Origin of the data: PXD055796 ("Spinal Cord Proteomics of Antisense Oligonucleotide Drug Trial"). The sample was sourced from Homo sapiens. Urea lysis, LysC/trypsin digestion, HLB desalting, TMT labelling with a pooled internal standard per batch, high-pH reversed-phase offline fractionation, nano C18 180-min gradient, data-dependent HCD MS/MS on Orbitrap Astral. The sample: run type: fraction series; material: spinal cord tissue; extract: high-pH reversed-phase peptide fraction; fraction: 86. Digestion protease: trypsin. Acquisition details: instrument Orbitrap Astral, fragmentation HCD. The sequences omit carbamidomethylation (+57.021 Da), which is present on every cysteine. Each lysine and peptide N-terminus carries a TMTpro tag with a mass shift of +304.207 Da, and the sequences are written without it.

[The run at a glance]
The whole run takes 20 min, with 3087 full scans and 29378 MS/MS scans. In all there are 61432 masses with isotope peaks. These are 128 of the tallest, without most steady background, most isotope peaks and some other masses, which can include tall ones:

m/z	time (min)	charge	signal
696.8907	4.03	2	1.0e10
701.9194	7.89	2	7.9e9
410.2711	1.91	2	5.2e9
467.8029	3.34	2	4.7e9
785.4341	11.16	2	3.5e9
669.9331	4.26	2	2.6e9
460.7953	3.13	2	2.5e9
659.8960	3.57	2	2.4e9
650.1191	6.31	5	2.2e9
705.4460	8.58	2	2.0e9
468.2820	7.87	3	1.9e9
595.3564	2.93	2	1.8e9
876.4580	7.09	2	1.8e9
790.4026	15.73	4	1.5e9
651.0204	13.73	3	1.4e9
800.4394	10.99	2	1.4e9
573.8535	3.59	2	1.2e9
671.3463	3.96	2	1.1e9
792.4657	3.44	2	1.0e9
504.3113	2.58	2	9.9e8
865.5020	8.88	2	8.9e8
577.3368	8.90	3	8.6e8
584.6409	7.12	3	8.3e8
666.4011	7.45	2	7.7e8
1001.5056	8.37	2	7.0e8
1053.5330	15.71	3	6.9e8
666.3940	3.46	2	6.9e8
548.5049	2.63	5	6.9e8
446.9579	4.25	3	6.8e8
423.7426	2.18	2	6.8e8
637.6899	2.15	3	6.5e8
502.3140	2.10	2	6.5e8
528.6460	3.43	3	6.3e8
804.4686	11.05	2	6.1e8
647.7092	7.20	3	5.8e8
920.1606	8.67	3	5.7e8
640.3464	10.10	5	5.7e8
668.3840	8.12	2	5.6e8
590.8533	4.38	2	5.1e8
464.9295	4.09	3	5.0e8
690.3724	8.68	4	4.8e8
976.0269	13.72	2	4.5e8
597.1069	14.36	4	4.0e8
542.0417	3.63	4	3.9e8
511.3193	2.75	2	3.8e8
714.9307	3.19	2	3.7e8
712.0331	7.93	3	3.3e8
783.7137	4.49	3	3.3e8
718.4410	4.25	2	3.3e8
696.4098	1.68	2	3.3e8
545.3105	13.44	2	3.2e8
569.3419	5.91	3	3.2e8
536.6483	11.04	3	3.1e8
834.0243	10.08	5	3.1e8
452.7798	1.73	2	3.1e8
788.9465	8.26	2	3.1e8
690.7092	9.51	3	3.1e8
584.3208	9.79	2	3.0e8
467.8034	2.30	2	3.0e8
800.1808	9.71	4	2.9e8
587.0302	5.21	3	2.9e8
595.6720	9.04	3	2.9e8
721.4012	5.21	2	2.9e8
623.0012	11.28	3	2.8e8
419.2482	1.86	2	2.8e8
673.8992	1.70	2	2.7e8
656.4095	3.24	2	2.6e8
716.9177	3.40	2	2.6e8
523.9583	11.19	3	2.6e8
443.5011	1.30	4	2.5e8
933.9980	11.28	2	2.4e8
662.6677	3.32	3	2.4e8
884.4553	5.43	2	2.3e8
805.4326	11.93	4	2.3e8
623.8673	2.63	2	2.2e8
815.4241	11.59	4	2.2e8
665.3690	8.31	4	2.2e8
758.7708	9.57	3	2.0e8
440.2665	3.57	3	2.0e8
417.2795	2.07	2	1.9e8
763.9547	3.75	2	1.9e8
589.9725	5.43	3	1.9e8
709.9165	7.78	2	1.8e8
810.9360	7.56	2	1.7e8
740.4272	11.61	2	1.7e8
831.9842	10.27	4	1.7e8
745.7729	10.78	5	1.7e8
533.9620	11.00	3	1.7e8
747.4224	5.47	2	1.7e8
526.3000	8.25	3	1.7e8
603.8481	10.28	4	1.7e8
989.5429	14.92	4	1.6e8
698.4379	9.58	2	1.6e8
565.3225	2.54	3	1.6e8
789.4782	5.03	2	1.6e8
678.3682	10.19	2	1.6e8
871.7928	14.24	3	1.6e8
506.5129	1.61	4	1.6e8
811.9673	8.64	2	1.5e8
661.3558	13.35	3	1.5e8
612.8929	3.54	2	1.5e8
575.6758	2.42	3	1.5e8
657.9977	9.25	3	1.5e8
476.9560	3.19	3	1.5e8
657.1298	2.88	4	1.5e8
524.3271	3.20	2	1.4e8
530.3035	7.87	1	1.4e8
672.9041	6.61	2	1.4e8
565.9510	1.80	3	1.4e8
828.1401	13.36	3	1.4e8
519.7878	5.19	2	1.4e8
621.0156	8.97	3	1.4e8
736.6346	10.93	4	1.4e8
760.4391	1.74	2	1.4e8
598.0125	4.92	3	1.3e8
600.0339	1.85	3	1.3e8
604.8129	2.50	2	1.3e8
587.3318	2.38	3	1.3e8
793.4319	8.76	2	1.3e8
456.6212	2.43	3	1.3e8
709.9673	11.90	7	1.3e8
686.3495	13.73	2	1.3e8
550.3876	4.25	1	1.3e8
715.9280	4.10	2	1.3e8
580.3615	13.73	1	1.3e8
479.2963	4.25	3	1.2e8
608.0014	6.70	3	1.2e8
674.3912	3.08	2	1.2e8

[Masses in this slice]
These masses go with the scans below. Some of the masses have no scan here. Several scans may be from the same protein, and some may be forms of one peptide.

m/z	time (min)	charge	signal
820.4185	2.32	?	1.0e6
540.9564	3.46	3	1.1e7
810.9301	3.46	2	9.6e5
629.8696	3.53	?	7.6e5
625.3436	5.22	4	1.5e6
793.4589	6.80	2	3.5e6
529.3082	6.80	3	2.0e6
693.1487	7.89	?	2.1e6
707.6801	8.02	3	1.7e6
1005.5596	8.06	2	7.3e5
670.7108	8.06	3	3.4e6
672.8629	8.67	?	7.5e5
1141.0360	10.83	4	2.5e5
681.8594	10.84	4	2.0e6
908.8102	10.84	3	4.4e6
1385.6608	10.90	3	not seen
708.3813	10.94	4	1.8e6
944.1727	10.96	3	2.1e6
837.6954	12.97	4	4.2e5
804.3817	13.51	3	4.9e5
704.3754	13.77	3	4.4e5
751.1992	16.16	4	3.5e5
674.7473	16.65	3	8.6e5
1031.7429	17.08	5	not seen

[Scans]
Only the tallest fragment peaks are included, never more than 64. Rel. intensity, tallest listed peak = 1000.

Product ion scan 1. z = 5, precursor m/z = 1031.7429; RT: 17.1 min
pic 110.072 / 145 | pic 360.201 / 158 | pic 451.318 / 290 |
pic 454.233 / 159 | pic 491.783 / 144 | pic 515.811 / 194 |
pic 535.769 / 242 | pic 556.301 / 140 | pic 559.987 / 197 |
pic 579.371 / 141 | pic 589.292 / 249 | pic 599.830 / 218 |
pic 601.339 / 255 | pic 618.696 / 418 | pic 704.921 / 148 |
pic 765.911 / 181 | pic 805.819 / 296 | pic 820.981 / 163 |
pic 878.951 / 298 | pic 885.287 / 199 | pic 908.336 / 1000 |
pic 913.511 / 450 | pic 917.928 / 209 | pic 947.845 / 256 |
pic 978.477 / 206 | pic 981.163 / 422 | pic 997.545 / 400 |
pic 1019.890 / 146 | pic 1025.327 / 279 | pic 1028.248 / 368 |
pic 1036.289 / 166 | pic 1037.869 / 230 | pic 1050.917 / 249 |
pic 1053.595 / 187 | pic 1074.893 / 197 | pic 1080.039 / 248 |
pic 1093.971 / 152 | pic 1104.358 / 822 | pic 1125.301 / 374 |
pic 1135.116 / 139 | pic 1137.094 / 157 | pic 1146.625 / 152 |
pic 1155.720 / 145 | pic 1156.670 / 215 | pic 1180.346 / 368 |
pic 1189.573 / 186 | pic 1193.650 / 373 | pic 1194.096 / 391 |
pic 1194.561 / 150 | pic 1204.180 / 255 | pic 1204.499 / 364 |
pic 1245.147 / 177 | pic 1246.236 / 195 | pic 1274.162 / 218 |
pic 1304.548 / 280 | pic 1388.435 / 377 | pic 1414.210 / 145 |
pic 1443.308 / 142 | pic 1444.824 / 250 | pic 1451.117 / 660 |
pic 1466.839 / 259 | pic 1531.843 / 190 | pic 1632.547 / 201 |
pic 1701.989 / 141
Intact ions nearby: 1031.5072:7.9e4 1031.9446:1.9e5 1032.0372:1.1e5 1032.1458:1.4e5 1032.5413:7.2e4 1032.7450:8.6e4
Annotated peaks: 110.072 is imm(H) | 451.318 is y1+ | 491.783 is b6++ | 1053.595 is b7+ | 1194.096 is b19++
Top candidate: VVHQDVAFTDPTLDSTEINVPQDILGIWVDPIDSTYQYIK at M+1 60%; something else 40%
Protein: Inositol polyphosphate 1-phosphatase (INPP1, P49441), if the peptide is right

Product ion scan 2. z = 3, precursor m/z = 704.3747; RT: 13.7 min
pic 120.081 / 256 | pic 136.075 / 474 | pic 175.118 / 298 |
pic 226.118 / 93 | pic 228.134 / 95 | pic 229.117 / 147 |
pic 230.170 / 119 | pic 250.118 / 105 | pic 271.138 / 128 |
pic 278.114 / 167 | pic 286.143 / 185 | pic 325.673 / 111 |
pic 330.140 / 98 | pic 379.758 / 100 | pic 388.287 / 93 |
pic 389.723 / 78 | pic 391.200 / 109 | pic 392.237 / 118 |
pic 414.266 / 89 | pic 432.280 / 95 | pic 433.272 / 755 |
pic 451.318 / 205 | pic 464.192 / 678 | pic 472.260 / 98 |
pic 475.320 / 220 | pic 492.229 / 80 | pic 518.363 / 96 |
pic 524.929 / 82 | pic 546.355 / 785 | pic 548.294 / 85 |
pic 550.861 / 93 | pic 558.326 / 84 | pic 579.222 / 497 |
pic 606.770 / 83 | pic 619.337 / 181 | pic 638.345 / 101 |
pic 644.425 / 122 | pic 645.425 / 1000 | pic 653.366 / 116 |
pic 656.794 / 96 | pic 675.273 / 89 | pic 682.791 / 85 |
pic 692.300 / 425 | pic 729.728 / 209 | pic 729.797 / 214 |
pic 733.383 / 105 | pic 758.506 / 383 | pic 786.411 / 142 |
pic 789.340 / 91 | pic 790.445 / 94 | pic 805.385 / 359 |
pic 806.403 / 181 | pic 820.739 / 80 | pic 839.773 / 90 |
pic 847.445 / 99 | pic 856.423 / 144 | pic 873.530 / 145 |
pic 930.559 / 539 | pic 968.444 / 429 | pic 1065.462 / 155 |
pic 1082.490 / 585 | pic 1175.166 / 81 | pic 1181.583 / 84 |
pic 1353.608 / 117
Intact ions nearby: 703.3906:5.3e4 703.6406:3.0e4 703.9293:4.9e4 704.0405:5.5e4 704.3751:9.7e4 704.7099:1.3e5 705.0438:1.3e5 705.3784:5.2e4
Annotated peaks: 136.075 is imm(Y) | 175.118 is y1+ | 229.117 is internal-ID | 250.118 is internal-NY-CO | 271.138 is internal-GVN | 278.114 is internal-NY | 391.200 is internal-NYL | 433.272 is b1+ | 464.192 is y3+ | 518.363 is a2+ | 546.355 is b2+ | 579.222 is y4+ | 645.425 is b3+ | 675.273 is y5-NH3+ | 692.300 is y5+ | 758.506 is b4+ | 805.385 is y6+ | 873.530 is b5+ | 930.559 is b6+ | 968.444 is y7+ | 1065.462 is y8-NH3+ | 1082.490 is y8+ | 1353.608 is y11+
Top candidate: QLVIDGVNYLIDCER 99%
Protein: Creatine kinase U-type, mitochondrial (CKMT1A, P12532)

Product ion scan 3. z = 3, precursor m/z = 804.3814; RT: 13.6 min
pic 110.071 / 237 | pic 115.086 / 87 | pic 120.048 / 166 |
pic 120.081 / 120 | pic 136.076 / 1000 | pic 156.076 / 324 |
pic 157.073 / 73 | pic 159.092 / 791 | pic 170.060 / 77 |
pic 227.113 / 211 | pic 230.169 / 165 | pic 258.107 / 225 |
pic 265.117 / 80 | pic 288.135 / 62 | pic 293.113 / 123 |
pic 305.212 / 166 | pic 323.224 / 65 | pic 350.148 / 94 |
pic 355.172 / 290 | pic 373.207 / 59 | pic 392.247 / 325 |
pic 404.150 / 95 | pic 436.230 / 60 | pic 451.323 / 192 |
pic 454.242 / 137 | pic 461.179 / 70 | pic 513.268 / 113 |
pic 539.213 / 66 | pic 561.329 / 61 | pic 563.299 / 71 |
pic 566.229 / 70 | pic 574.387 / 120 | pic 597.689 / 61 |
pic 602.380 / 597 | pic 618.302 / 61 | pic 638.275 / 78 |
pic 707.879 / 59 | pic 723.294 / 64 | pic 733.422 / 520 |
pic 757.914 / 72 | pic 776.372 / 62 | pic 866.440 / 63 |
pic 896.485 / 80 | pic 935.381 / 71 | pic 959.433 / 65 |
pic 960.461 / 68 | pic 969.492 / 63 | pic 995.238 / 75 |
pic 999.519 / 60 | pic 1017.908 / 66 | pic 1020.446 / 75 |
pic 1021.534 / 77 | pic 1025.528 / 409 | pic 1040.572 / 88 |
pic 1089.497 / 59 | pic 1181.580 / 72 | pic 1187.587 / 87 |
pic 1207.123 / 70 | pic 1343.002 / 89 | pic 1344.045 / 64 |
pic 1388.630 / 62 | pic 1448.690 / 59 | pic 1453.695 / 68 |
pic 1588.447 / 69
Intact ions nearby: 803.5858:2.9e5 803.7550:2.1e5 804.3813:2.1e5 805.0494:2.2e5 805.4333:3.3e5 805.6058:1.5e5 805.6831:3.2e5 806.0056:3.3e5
Annotated peaks: 110.071 is imm(H) | 136.076 is imm(Y) | 156.076 is y1+ | 159.092 is imm(W) | 227.113 is y2+ | 258.107 is internal-QE | 265.117 is internal-YE-CO | 293.113 is internal-YE | 305.212 is cleaved tag | 350.148 is internal-WY | 355.172 is y4+ | 392.247 is b1+ | 454.242 is y5+ | 574.387 is a3+ | 602.380 is b3+ | 733.422 is b4+ | 896.485 is b5+ | 1020.446 is y9-NH3+ | 1025.528 is b6+
Top candidate: SPLMYEWYQEYYVGAAH 99%
Protein: Glutathione S-transferase LANCL1 (LANCL1, O43813)

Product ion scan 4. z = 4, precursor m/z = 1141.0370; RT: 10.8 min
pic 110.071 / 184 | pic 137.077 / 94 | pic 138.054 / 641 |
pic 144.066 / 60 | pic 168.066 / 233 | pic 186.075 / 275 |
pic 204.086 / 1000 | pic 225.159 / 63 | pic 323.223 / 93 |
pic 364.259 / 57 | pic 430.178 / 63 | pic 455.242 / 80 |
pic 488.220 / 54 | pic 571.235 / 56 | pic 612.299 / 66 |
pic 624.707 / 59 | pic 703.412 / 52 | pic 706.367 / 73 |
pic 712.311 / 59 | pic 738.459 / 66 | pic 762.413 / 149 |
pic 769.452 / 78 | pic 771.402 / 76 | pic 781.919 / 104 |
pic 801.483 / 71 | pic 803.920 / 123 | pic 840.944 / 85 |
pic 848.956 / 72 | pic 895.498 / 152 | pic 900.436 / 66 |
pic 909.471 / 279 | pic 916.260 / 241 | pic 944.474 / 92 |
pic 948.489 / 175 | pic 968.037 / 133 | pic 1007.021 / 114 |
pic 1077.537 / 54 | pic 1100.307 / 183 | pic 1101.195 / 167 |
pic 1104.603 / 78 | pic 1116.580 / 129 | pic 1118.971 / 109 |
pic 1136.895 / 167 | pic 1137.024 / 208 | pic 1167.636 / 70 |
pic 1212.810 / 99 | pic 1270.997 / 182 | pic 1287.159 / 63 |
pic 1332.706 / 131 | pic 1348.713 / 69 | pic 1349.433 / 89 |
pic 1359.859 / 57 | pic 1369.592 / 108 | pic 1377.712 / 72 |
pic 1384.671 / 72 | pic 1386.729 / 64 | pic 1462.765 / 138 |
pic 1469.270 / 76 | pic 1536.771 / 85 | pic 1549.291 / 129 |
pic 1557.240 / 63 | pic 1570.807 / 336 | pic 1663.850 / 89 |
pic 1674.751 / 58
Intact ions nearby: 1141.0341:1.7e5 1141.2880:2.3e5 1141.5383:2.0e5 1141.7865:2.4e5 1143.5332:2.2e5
Annotated peaks: 138.054 is HexNAc fragment oxonium | 144.066 is HexNAc fragment oxonium | 168.066 is HexNAc-2H2O oxonium | 186.075 is HexNAc-H2O oxonium | 204.086 is HexNAc oxonium | 762.413 is b5+ | 909.471 is b6+ | 948.489 is y9+ | 1077.537 is y10+ | 1348.713 is b10+ | 1462.765 is b11+ | 1469.270 is Y0++ | 1570.807 is Y1++
Top candidate: GSQGQFPLTQN[Glycan:HexNAc4Hex5]VTVVEGGTAILTCR at M+1 90%
Protein: Cell adhesion molecule 2 (CADM2, Q8N3J6)

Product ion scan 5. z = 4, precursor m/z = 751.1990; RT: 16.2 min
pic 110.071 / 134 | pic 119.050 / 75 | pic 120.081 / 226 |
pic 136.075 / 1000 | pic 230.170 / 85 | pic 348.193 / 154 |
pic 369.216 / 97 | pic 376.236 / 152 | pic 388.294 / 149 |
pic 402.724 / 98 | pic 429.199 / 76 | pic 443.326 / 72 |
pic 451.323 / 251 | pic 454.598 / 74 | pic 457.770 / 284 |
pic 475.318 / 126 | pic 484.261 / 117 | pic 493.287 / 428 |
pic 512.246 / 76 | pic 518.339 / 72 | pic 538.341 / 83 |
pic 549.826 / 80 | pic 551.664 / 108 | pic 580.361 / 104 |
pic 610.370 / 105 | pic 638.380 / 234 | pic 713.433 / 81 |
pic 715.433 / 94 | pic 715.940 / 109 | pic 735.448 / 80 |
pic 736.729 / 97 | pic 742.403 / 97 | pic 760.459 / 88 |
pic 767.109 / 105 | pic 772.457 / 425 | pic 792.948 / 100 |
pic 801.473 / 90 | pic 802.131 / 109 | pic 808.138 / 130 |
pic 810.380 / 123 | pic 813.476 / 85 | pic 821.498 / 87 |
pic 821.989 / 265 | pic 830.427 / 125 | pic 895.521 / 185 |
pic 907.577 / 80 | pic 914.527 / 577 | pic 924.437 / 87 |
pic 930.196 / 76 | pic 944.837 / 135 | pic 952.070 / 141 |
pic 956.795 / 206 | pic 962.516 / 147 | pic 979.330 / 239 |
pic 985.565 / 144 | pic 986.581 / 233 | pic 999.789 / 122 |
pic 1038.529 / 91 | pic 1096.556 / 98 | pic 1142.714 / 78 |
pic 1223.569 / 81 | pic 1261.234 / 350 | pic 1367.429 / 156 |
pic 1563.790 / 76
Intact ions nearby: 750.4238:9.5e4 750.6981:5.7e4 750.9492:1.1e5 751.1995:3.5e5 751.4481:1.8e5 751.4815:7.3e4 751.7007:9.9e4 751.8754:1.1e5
Annotated peaks: 120.081 is imm(F) | 136.075 is imm(Y) | 348.193 is internal-IYA | 451.323 is y1+ | 475.318 is b2+ | 580.361 is y2+ | 638.380 is b3+ | 715.433 is y7++ | 715.940 is y7++ 13C | 760.459 is internal-VNKN | 772.457 is y8++ | 813.476 is y9-NH3++ | 821.989 is y9++ | 895.521 is y10++ | 914.527 is b5+ | 952.070 is y11++ | 985.565 is b6+
Top candidate: IGYIYALLFVNKNFGVEK at M+1 99%
Protein: Glutathione S-transferase LANCL1 (LANCL1, O43813)

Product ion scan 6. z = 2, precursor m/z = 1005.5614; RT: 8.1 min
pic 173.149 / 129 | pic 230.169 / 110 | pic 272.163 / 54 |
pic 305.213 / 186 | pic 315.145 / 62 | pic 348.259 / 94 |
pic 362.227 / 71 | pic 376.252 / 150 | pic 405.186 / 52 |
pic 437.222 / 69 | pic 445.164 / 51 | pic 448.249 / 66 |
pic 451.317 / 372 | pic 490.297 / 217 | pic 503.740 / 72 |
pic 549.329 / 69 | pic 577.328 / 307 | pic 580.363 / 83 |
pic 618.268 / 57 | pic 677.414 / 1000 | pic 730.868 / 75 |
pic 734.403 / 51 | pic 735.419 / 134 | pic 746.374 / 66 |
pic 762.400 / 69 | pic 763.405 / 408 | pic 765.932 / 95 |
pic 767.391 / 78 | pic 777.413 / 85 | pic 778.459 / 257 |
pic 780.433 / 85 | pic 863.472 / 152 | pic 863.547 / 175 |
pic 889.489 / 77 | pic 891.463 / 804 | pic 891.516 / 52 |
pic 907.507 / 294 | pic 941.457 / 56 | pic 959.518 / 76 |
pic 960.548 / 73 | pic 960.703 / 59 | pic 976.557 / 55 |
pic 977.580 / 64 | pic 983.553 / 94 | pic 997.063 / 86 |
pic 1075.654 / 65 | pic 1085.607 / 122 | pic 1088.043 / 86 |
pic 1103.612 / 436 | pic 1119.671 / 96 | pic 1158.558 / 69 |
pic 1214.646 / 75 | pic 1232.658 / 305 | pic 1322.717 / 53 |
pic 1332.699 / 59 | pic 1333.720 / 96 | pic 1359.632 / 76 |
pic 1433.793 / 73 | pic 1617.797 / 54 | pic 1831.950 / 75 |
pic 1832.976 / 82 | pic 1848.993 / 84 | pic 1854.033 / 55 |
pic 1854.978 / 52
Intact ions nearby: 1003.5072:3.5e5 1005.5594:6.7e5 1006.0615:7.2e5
Annotated peaks: 305.213 is cleaved tag | 315.145 is internal-WQ | 348.259 is a1+ | 376.252 is b1+ | 451.317 is y1+ | 490.297 is b2+ | 549.329 is a3+ | 577.328 is b3+ | 580.363 is y2+ | 677.414 is y3+ | 746.374 is b4-NH3+ | 763.405 is b4+ | 778.459 is y4+ | 863.472 is a5+ | 889.489 is y5-H2O+ | 891.463 is b5+ | 907.507 is y5+ | 997.063 is prec-NH3++ | 1085.607 is b7-H2O+ | 1103.612 is b7+ | 1119.671 is y7+ | 1214.646 is b8-H2O+ | 1232.658 is b8+ | 1333.720 is b9+ | 1433.793 is y9+
Top candidate: ANSWQLVETPEK 99%
Protein: Disks large-associated protein 4 (DLGAP4, Q9Y2H0)

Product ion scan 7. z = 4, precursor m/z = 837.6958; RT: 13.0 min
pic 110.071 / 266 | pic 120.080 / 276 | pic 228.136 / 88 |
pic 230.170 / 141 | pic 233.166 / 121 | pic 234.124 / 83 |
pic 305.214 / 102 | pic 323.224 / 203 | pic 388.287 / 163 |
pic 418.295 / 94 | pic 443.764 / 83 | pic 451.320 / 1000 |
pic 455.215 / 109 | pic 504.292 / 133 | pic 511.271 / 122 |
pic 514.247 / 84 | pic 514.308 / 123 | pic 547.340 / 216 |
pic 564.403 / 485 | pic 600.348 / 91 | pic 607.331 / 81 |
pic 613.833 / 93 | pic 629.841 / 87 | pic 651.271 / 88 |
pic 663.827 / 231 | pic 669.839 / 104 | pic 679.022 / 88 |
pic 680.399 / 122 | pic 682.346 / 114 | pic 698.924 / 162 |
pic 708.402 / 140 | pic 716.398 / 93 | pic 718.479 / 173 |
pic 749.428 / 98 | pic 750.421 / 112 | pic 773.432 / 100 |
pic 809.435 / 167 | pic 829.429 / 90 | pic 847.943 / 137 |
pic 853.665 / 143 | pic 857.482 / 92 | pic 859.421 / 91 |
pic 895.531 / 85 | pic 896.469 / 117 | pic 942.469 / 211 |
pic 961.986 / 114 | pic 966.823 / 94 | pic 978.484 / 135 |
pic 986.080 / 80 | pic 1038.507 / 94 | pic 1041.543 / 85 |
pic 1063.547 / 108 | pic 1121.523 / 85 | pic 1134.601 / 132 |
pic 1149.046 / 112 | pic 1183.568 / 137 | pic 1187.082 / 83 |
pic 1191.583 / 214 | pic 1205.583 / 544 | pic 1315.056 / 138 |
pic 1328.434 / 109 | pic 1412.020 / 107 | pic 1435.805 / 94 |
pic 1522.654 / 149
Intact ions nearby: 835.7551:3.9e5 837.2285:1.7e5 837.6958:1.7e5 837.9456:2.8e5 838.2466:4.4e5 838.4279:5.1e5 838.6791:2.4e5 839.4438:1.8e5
Annotated peaks: 110.071 is imm(H) | 120.080 is imm(F) | 305.214 is cleaved tag | 418.295 is b1+ | 451.320 is y1+ | 455.215 is internal-PELD | 547.340 is b2+ | 564.403 is y2+ | 773.432 is b4+ | 942.469 is b15++ | 1149.046 is b20++ | 1205.583 is b21++
Top candidate: IEPELDGSAQVTSHDASTN[Ammonia-loss]GLINFIK 30%; something else 70%
Protein: Glucose-6-phosphate isomerase (GPI, P06744), if the peptide is right

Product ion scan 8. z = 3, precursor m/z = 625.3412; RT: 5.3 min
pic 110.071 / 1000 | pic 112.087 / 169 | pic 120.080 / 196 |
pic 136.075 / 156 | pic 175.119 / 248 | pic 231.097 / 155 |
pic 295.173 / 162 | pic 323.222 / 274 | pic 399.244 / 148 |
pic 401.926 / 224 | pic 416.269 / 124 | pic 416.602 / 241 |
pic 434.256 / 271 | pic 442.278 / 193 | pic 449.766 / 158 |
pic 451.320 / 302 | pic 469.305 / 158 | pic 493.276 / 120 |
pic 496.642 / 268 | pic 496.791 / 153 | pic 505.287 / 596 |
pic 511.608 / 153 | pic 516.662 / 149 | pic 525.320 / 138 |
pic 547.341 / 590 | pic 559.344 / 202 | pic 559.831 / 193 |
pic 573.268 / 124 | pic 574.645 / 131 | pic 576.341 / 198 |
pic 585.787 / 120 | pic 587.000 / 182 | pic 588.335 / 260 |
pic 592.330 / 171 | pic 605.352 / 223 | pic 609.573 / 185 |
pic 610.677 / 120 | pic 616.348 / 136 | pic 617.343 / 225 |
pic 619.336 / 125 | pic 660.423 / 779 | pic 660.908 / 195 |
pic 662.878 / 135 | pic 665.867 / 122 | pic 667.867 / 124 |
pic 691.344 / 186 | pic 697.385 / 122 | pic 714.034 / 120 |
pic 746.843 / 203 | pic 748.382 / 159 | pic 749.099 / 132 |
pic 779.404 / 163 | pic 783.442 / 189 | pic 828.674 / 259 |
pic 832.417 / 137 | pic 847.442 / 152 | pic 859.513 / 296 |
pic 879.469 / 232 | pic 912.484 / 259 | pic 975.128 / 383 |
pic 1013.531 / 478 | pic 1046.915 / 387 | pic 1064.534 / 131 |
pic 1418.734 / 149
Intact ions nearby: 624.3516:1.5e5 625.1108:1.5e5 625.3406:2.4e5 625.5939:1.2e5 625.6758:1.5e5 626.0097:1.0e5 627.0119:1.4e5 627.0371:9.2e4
Annotated peaks: 110.071 is imm(H) | 112.087 is imm(R-NH3) | 175.119 is y1+ | 399.244 is b4++ | 434.256 is b1+ | 442.278 is y4-CH4SO+ | 449.766 is b5++ | 505.287 is b6-H2O++ | 547.341 is b2+ | 619.336 is prec-H2O+++ | 660.423 is b3+ | 748.382 is y6+ | 783.442 is y7-CH4SO+ | 847.442 is y7+ | 912.484 is y8-CH4SO+ | 1013.531 is y9-CH4SO+
Top candidate: ELLHTEVQNLM[Oxidation]AR 75%; something else 25%
Protein: Serine/threonine-protein kinase ULK3 (ULK3, Q6PHR2), if the peptide is right

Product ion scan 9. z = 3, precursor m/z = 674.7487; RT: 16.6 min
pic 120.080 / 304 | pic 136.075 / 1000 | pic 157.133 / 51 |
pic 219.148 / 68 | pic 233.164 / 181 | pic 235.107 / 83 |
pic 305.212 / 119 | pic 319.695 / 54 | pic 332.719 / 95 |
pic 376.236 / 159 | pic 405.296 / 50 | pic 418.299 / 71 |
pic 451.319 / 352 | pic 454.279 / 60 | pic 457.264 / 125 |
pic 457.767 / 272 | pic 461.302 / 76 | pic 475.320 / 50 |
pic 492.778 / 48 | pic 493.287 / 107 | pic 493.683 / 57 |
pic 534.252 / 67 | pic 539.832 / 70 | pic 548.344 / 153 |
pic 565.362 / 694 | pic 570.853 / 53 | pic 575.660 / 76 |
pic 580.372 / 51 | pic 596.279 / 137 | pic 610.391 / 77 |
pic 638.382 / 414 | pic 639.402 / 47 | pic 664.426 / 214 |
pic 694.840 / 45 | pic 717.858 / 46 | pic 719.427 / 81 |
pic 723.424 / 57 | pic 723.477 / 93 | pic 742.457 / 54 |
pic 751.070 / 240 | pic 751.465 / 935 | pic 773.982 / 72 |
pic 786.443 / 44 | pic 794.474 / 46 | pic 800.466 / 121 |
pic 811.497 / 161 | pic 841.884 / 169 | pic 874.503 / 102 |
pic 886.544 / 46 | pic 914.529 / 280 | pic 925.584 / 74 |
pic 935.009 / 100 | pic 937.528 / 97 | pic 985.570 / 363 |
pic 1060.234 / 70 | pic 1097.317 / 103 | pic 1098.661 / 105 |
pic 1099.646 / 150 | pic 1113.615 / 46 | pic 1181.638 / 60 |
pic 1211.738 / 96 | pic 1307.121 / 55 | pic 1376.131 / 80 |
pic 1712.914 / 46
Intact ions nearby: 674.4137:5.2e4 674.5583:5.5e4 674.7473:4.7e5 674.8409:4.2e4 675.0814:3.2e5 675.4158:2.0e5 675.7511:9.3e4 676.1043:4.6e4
Annotated peaks: 120.080 is imm(F) | 136.075 is imm(Y) | 235.107 is internal-YA | 305.212 is cleaved tag | 332.719 is y3++ | 418.299 is b1+ | 451.319 is y1+ | 454.279 is y5-NH3++ | 475.320 is b2+ | 565.362 is y2+ | 610.391 is a3+ | 638.382 is b3+ | 664.426 is y3+ | 751.465 is b4+ | 794.474 is y4-NH3+ | 811.497 is y4+ | 914.529 is b5+ | 985.570 is b6+ | 1098.661 is b7+ | 1211.738 is b8+
Top candidate: IGYIYALLFVNK 99%
Protein: Glutathione S-transferase LANCL1 (LANCL1, O43813)

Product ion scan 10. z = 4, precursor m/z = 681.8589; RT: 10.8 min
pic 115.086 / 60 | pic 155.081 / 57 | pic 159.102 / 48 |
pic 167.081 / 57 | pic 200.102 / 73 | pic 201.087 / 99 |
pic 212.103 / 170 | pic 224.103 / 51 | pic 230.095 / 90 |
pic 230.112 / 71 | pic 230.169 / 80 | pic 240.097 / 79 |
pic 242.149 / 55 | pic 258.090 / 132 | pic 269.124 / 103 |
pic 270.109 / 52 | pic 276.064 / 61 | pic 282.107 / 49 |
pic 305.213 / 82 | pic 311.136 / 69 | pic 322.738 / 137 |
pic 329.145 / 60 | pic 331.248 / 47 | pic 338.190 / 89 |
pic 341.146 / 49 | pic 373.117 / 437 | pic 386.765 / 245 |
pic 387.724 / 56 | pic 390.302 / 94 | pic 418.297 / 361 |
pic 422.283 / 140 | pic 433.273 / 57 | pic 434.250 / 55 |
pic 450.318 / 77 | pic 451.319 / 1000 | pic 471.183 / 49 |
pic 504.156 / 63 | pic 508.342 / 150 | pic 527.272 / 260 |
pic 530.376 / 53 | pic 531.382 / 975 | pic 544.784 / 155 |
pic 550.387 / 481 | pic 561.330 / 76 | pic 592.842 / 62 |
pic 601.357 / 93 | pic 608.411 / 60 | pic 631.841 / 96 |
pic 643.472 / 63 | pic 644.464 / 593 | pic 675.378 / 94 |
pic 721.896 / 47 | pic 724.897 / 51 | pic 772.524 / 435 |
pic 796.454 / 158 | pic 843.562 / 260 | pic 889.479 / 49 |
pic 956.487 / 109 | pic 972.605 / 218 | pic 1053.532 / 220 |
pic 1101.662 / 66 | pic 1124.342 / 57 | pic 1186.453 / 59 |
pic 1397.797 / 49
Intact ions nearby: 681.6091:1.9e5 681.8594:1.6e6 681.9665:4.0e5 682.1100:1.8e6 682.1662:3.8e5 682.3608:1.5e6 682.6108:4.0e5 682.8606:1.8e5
Annotated peaks: 155.081 is internal-GP | 200.102 is internal-QA | 201.087 is internal-AE | 212.103 is internal-PN | 230.095 is internal-PC-CO | 230.112 is internal-QT | 242.149 is internal-IQ | 258.090 is internal-PC | 269.124 is internal-GPN | 270.109 is internal-DGP | 276.064 is internal-CD | 305.213 is cleaved tag | 311.136 is internal-QAE-H2O | 329.145 is internal-QAE | 373.117 is internal-PCD | 390.302 is a1+ | 418.297 is b1+ | 451.319 is y1+ | 504.156 is internal-PCDM | 527.272 is y6++ | 531.382 is b2+ | 550.387 is y2+ | 644.464 is b3+ | 772.524 is b4+ | 796.454 is y4+ | 843.562 is b5+ | 956.487 is y5+ | 972.605 is b6+ | 1053.532 is y6+
Top candidate: LLIQAEQTSDGPNPCDMVK 99%
Protein: Voltage-dependent calcium channel subunit alpha-2/delta-1 (CACNA2D1, P54289)

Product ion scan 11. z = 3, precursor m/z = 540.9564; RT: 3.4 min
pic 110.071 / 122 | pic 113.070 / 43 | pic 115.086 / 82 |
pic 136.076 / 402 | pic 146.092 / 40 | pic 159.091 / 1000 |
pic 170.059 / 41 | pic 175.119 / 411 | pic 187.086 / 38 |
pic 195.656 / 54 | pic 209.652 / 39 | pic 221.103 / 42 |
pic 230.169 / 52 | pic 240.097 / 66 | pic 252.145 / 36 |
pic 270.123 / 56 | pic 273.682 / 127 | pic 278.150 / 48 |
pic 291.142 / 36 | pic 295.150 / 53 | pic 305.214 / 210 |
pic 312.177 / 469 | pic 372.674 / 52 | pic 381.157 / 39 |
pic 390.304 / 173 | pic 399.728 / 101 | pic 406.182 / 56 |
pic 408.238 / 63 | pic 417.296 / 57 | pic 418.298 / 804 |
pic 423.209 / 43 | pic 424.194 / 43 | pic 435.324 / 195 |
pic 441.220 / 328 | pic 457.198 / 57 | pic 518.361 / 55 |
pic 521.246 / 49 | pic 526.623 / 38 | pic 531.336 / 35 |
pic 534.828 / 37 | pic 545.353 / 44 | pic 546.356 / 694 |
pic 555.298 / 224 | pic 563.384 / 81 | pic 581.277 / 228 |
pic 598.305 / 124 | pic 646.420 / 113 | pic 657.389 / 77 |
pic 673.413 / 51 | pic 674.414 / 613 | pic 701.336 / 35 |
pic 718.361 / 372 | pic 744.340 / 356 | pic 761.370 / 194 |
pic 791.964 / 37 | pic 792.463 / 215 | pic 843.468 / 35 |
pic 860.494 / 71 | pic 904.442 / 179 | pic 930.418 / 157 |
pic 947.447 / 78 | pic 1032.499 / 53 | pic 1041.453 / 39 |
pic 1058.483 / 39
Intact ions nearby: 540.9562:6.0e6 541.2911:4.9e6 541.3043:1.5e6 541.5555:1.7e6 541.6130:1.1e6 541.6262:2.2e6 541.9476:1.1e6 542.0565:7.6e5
Annotated peaks: 110.071 is imm(H) | 136.076 is imm(Y) | 159.091 is imm(W) | 175.119 is y1+ | 291.142 is y4-NH3++ | 295.150 is y2-NH3+ | 305.214 is cleaved tag | 312.177 is y2+ | 372.674 is y5-NH3++ | 390.304 is a1+ | 418.298 is b1+ | 423.209 is y3-H2O+ | 424.194 is y3-NH3+ | 441.220 is y3+ | 518.361 is a2+ | 546.356 is b2+ | 581.277 is y4-NH3+ | 598.305 is y4+ | 646.420 is a3+ | 657.389 is b3-NH3+ | 674.414 is b3+ | 744.340 is y5-NH3+ | 761.370 is y5+ | 843.468 is b4-NH3+ | 860.494 is b4+ | 930.418 is y6-NH3+ | 947.447 is y6+ | 1058.483 is y7-NH3+
Top candidate: LQQWYR[Deamidated]EHR 90%
Protein: Glucose-6-phosphate isomerase (GPI, P06744)

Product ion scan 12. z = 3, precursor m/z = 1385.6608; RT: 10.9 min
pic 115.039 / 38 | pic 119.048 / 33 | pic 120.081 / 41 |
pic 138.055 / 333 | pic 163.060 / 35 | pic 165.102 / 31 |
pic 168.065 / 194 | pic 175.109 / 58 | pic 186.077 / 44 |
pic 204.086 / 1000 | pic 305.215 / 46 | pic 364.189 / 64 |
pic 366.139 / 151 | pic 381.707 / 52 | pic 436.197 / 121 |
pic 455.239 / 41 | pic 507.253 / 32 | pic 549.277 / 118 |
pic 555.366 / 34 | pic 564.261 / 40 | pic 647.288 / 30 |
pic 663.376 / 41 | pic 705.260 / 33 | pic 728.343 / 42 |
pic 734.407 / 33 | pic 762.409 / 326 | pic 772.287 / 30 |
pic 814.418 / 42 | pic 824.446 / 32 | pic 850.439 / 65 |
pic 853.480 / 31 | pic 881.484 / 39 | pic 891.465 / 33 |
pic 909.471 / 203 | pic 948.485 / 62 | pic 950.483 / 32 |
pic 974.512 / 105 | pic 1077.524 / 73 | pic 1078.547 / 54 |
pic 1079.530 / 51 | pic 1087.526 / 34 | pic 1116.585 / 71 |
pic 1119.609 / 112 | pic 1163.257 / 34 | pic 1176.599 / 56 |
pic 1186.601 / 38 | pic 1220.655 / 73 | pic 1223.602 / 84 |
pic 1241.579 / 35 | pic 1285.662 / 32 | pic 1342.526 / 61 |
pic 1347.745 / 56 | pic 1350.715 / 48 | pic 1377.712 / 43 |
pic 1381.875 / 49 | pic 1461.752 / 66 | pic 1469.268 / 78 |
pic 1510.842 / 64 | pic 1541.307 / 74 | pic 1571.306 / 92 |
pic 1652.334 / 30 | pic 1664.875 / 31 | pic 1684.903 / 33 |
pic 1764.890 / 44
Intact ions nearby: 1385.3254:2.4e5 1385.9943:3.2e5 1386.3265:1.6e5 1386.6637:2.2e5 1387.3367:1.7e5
Annotated peaks: nothing assigned
Top candidate: none found

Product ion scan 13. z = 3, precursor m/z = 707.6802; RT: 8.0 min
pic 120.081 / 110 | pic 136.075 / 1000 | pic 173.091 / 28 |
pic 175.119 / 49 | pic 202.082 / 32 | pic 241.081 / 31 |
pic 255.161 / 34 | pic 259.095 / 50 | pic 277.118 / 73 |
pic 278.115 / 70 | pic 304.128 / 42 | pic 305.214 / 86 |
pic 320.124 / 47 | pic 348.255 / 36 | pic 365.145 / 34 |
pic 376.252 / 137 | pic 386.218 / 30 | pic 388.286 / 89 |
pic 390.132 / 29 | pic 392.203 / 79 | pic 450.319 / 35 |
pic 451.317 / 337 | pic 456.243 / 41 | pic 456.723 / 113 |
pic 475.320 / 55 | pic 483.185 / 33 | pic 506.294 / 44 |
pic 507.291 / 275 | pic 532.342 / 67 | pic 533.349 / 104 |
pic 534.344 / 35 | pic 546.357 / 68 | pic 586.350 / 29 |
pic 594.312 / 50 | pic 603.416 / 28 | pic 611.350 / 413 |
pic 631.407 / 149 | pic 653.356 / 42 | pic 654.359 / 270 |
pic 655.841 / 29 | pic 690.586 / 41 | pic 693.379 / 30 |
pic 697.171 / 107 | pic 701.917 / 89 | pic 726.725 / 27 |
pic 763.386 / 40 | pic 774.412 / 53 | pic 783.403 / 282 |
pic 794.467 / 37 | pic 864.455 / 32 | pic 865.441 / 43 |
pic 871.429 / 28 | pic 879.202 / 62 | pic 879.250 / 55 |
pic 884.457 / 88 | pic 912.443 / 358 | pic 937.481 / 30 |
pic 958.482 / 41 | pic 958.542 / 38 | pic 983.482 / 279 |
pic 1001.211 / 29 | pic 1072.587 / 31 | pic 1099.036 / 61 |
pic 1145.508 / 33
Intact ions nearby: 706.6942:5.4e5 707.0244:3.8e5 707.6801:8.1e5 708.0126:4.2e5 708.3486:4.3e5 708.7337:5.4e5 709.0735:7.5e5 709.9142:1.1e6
Annotated peaks: 120.081 is imm(F) | 136.075 is imm(Y) | 202.082 is internal-SN | 277.118 is internal-FE | 278.115 is internal-NY | 305.214 is cleaved tag | 348.255 is a1+ | 365.145 is internal-YSN | 376.252 is b1+ | 451.317 is y1+ | 507.291 is b2+ | 611.350 is y2+ | 654.359 is b3+ | 774.412 is y3+ | 783.403 is b4+ | 871.429 is y4-NH3+ | 912.443 is b5+ | 983.482 is b6+
Top candidate: AMFEEAYSNYCK 99%
Protein: Atypical kinase COQ8A, mitochondrial (COQ8A, Q8NI60)

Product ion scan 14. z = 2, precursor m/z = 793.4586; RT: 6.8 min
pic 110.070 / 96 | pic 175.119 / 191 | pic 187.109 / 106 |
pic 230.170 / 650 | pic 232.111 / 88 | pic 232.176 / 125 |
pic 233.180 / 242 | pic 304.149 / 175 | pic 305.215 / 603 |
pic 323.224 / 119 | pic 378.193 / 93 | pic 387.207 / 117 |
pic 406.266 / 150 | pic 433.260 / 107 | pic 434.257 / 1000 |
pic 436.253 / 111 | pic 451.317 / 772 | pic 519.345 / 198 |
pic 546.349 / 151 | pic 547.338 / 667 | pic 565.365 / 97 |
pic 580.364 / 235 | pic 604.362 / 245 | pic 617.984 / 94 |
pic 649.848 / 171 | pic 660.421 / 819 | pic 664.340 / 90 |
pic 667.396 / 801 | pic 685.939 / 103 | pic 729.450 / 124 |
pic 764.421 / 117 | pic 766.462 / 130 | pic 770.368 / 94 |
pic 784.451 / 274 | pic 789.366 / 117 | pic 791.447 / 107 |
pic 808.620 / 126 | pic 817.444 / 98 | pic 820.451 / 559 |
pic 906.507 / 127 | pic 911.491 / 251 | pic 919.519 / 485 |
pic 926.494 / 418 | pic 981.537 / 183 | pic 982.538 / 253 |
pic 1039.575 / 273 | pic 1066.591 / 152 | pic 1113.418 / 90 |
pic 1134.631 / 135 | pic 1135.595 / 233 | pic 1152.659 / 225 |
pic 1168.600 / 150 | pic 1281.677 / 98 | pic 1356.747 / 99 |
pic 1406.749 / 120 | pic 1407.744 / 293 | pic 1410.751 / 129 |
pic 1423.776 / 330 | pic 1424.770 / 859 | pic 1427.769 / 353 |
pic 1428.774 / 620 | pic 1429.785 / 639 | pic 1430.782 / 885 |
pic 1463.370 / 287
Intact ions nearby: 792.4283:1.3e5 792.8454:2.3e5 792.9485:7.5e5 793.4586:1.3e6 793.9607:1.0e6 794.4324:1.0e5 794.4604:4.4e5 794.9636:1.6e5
Annotated peaks: 187.109 is internal-VS | 305.215 is cleaved tag | 387.207 is internal-LLC | 406.266 is a1+ | 434.257 is b1+ | 451.317 is y1+ | 519.345 is a2+ | 547.338 is b2+ | 580.364 is y2+ | 660.421 is b3+ | 667.396 is y3+ | 766.462 is y4+ | 784.451 is prec-H2O++ | 820.451 is b4+ | 919.519 is b5+ | 926.494 is y5+ | 1039.575 is y6+ | 1134.631 is y7-H2O+ | 1135.595 is b7+ | 1152.659 is y7+
Top candidate: ELLCVSEK 99%
Protein: Inositol polyphosphate 1-phosphatase (INPP1, P49441)

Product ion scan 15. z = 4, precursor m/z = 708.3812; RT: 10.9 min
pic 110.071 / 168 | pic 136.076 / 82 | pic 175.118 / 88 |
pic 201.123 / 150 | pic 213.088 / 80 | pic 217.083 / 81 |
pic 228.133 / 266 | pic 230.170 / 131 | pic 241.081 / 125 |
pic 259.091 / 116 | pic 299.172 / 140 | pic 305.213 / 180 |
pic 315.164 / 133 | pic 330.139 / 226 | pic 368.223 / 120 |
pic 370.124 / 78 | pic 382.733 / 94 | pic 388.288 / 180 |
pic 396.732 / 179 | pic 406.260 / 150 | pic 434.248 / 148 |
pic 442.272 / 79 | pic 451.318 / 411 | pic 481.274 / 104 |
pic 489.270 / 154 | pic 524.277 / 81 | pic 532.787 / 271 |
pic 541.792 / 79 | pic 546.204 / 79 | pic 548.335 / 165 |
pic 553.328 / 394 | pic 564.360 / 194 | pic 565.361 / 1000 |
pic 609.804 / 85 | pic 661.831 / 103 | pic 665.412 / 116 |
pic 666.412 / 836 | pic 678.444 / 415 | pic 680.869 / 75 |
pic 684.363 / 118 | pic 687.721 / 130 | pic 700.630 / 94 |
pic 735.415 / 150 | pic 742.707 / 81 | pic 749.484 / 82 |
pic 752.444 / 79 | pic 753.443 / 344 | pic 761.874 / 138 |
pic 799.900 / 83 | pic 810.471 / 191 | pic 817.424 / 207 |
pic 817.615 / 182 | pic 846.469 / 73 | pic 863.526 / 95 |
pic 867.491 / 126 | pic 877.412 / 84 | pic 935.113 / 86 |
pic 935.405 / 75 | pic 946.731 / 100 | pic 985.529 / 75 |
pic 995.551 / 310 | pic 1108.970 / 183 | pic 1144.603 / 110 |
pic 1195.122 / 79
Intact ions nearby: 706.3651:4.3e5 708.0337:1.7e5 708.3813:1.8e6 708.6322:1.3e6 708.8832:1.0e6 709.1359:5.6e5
Annotated peaks: 201.123 is internal-LS | 217.083 is internal-SE | 228.133 is internal-IN | 241.081 is internal-EE-H2O | 259.091 is internal-EE | 299.172 is internal-LNA | 305.213 is cleaved tag | 315.164 is internal-SIN | 330.139 is internal-SGGQ | 406.260 is b1+ | 451.318 is y1+ | 548.335 is y2-NH3+ | 553.328 is b2+ | 565.361 is y2+ | 666.412 is b3+ | 678.444 is y3+ | 749.484 is y4+ | 753.443 is b4+ | 810.471 is b5+ | 863.526 is y5+ | 867.491 is b6+ | 995.551 is b7+
Top candidate: TFLSGGQSEEEASINLNAINK 99%
Protein: Fructose-bisphosphate aldolase A (ALDOA, P04075)

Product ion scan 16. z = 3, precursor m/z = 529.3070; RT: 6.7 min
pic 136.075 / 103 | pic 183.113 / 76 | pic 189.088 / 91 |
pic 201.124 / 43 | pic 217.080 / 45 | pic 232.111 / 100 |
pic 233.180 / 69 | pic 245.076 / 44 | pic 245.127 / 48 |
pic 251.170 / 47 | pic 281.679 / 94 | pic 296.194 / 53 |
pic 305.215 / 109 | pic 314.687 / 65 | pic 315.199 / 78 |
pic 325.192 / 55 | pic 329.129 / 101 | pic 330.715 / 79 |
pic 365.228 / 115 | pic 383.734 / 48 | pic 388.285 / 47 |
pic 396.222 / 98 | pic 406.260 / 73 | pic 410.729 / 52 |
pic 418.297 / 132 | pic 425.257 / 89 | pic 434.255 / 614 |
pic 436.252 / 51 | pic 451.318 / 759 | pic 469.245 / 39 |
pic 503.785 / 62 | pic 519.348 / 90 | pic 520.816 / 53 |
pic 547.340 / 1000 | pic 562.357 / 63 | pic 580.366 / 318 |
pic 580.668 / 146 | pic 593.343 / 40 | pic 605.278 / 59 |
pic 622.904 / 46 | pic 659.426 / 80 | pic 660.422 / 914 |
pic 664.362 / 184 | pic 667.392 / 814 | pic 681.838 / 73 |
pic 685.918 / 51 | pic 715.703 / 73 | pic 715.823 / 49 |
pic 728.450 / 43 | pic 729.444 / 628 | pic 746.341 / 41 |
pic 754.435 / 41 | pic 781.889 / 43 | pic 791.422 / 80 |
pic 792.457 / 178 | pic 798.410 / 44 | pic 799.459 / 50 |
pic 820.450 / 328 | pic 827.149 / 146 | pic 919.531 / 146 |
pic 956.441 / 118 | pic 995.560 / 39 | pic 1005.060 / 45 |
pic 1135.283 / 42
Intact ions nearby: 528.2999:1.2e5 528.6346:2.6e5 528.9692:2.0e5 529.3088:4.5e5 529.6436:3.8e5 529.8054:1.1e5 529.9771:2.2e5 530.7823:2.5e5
Same neutral mass as scan 14, in a different charge state and at about the same time. Recurring here: that scan's b1+, b2+, b3+, b4+, y1+, y2+ and y3+.
Annotated peaks: 189.088 is internal-SE-CO | 217.080 is internal-SE | 281.679 is y2-H2O++ | 305.215 is cleaved tag | 325.192 is y3-H2O++ | 383.734 is y4++ | 406.260 is a1+ | 434.255 is b1+ | 451.318 is y1+ | 519.348 is a2+ | 547.340 is b2+ | 580.366 is y2+ | 660.422 is b3+ | 667.392 is y3+ | 792.457 is a4+ | 820.450 is b4+
Top candidate: ELLCVSEK 99%
Protein: Inositol polyphosphate 1-phosphatase (INPP1, P49441)

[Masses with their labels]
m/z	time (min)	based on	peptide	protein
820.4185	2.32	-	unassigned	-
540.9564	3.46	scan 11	LQQWYR[Deamidated]EHR	GPI
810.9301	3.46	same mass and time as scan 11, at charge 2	LQQWYR[Deamidated]EHR	GPI
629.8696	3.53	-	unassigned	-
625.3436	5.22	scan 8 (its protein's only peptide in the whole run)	ELLHTEVQNLM[Oxidation]AR (uncertain)	ULK3, if the peptide is right (rests on one peptide)
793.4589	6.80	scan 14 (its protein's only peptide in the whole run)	ELLCVSEK	INPP1 (rests on one peptide)
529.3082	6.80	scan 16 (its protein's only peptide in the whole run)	ELLCVSEK	INPP1 (rests on one peptide)
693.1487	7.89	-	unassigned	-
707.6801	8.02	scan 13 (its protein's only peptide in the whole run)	AMFEEAYSNYCK	COQ8A (rests on one peptide)
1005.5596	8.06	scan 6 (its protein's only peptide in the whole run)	ANSWQLVETPEK	DLGAP4 (rests on one peptide)
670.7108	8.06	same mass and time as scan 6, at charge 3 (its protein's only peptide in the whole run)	ANSWQLVETPEK	DLGAP4 (rests on one peptide)
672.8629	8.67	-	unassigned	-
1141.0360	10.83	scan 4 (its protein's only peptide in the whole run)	GSQGQFPLTQN[Glycan:HexNAc4Hex5]VTVVEGGTAILTCR at M+1	CADM2 (rests on one peptide)
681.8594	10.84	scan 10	LLIQAEQTSDGPNPCDMVK	CACNA2D1
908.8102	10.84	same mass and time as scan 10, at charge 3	LLIQAEQTSDGPNPCDMVK	CACNA2D1
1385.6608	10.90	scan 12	unassigned	-
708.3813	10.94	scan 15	TFLSGGQSEEEASINLNAINK	ALDOA
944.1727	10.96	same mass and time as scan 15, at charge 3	TFLSGGQSEEEASINLNAINK	ALDOA
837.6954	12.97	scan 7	IEPELDGSAQVTSHDASTN[Ammonia-loss]GLINFIK (only a guess)	GPI, if the peptide is right
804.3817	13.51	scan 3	SPLMYEWYQEYYVGAAH	LANCL1
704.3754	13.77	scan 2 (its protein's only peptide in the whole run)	QLVIDGVNYLIDCER	CKMT1A (rests on one peptide)
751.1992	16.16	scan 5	IGYIYALLFVNKNFGVEK at M+1	LANCL1
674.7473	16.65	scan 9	IGYIYALLFVNK	LANCL1
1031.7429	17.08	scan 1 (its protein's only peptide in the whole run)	VVHQDVAFTDPTLDSTEINVPQDILGIWVDPIDSTYQYIK at M+1 (uncertain)	INPP1, if the peptide is right (rests on one peptide)

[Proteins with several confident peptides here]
- Scans 3, 5 and 9: 3 peptides of Glutathione S-transferase LANCL1 (LANCL1, O43813). These scans cover residues 156-173 and 203-219 of its 399 residues.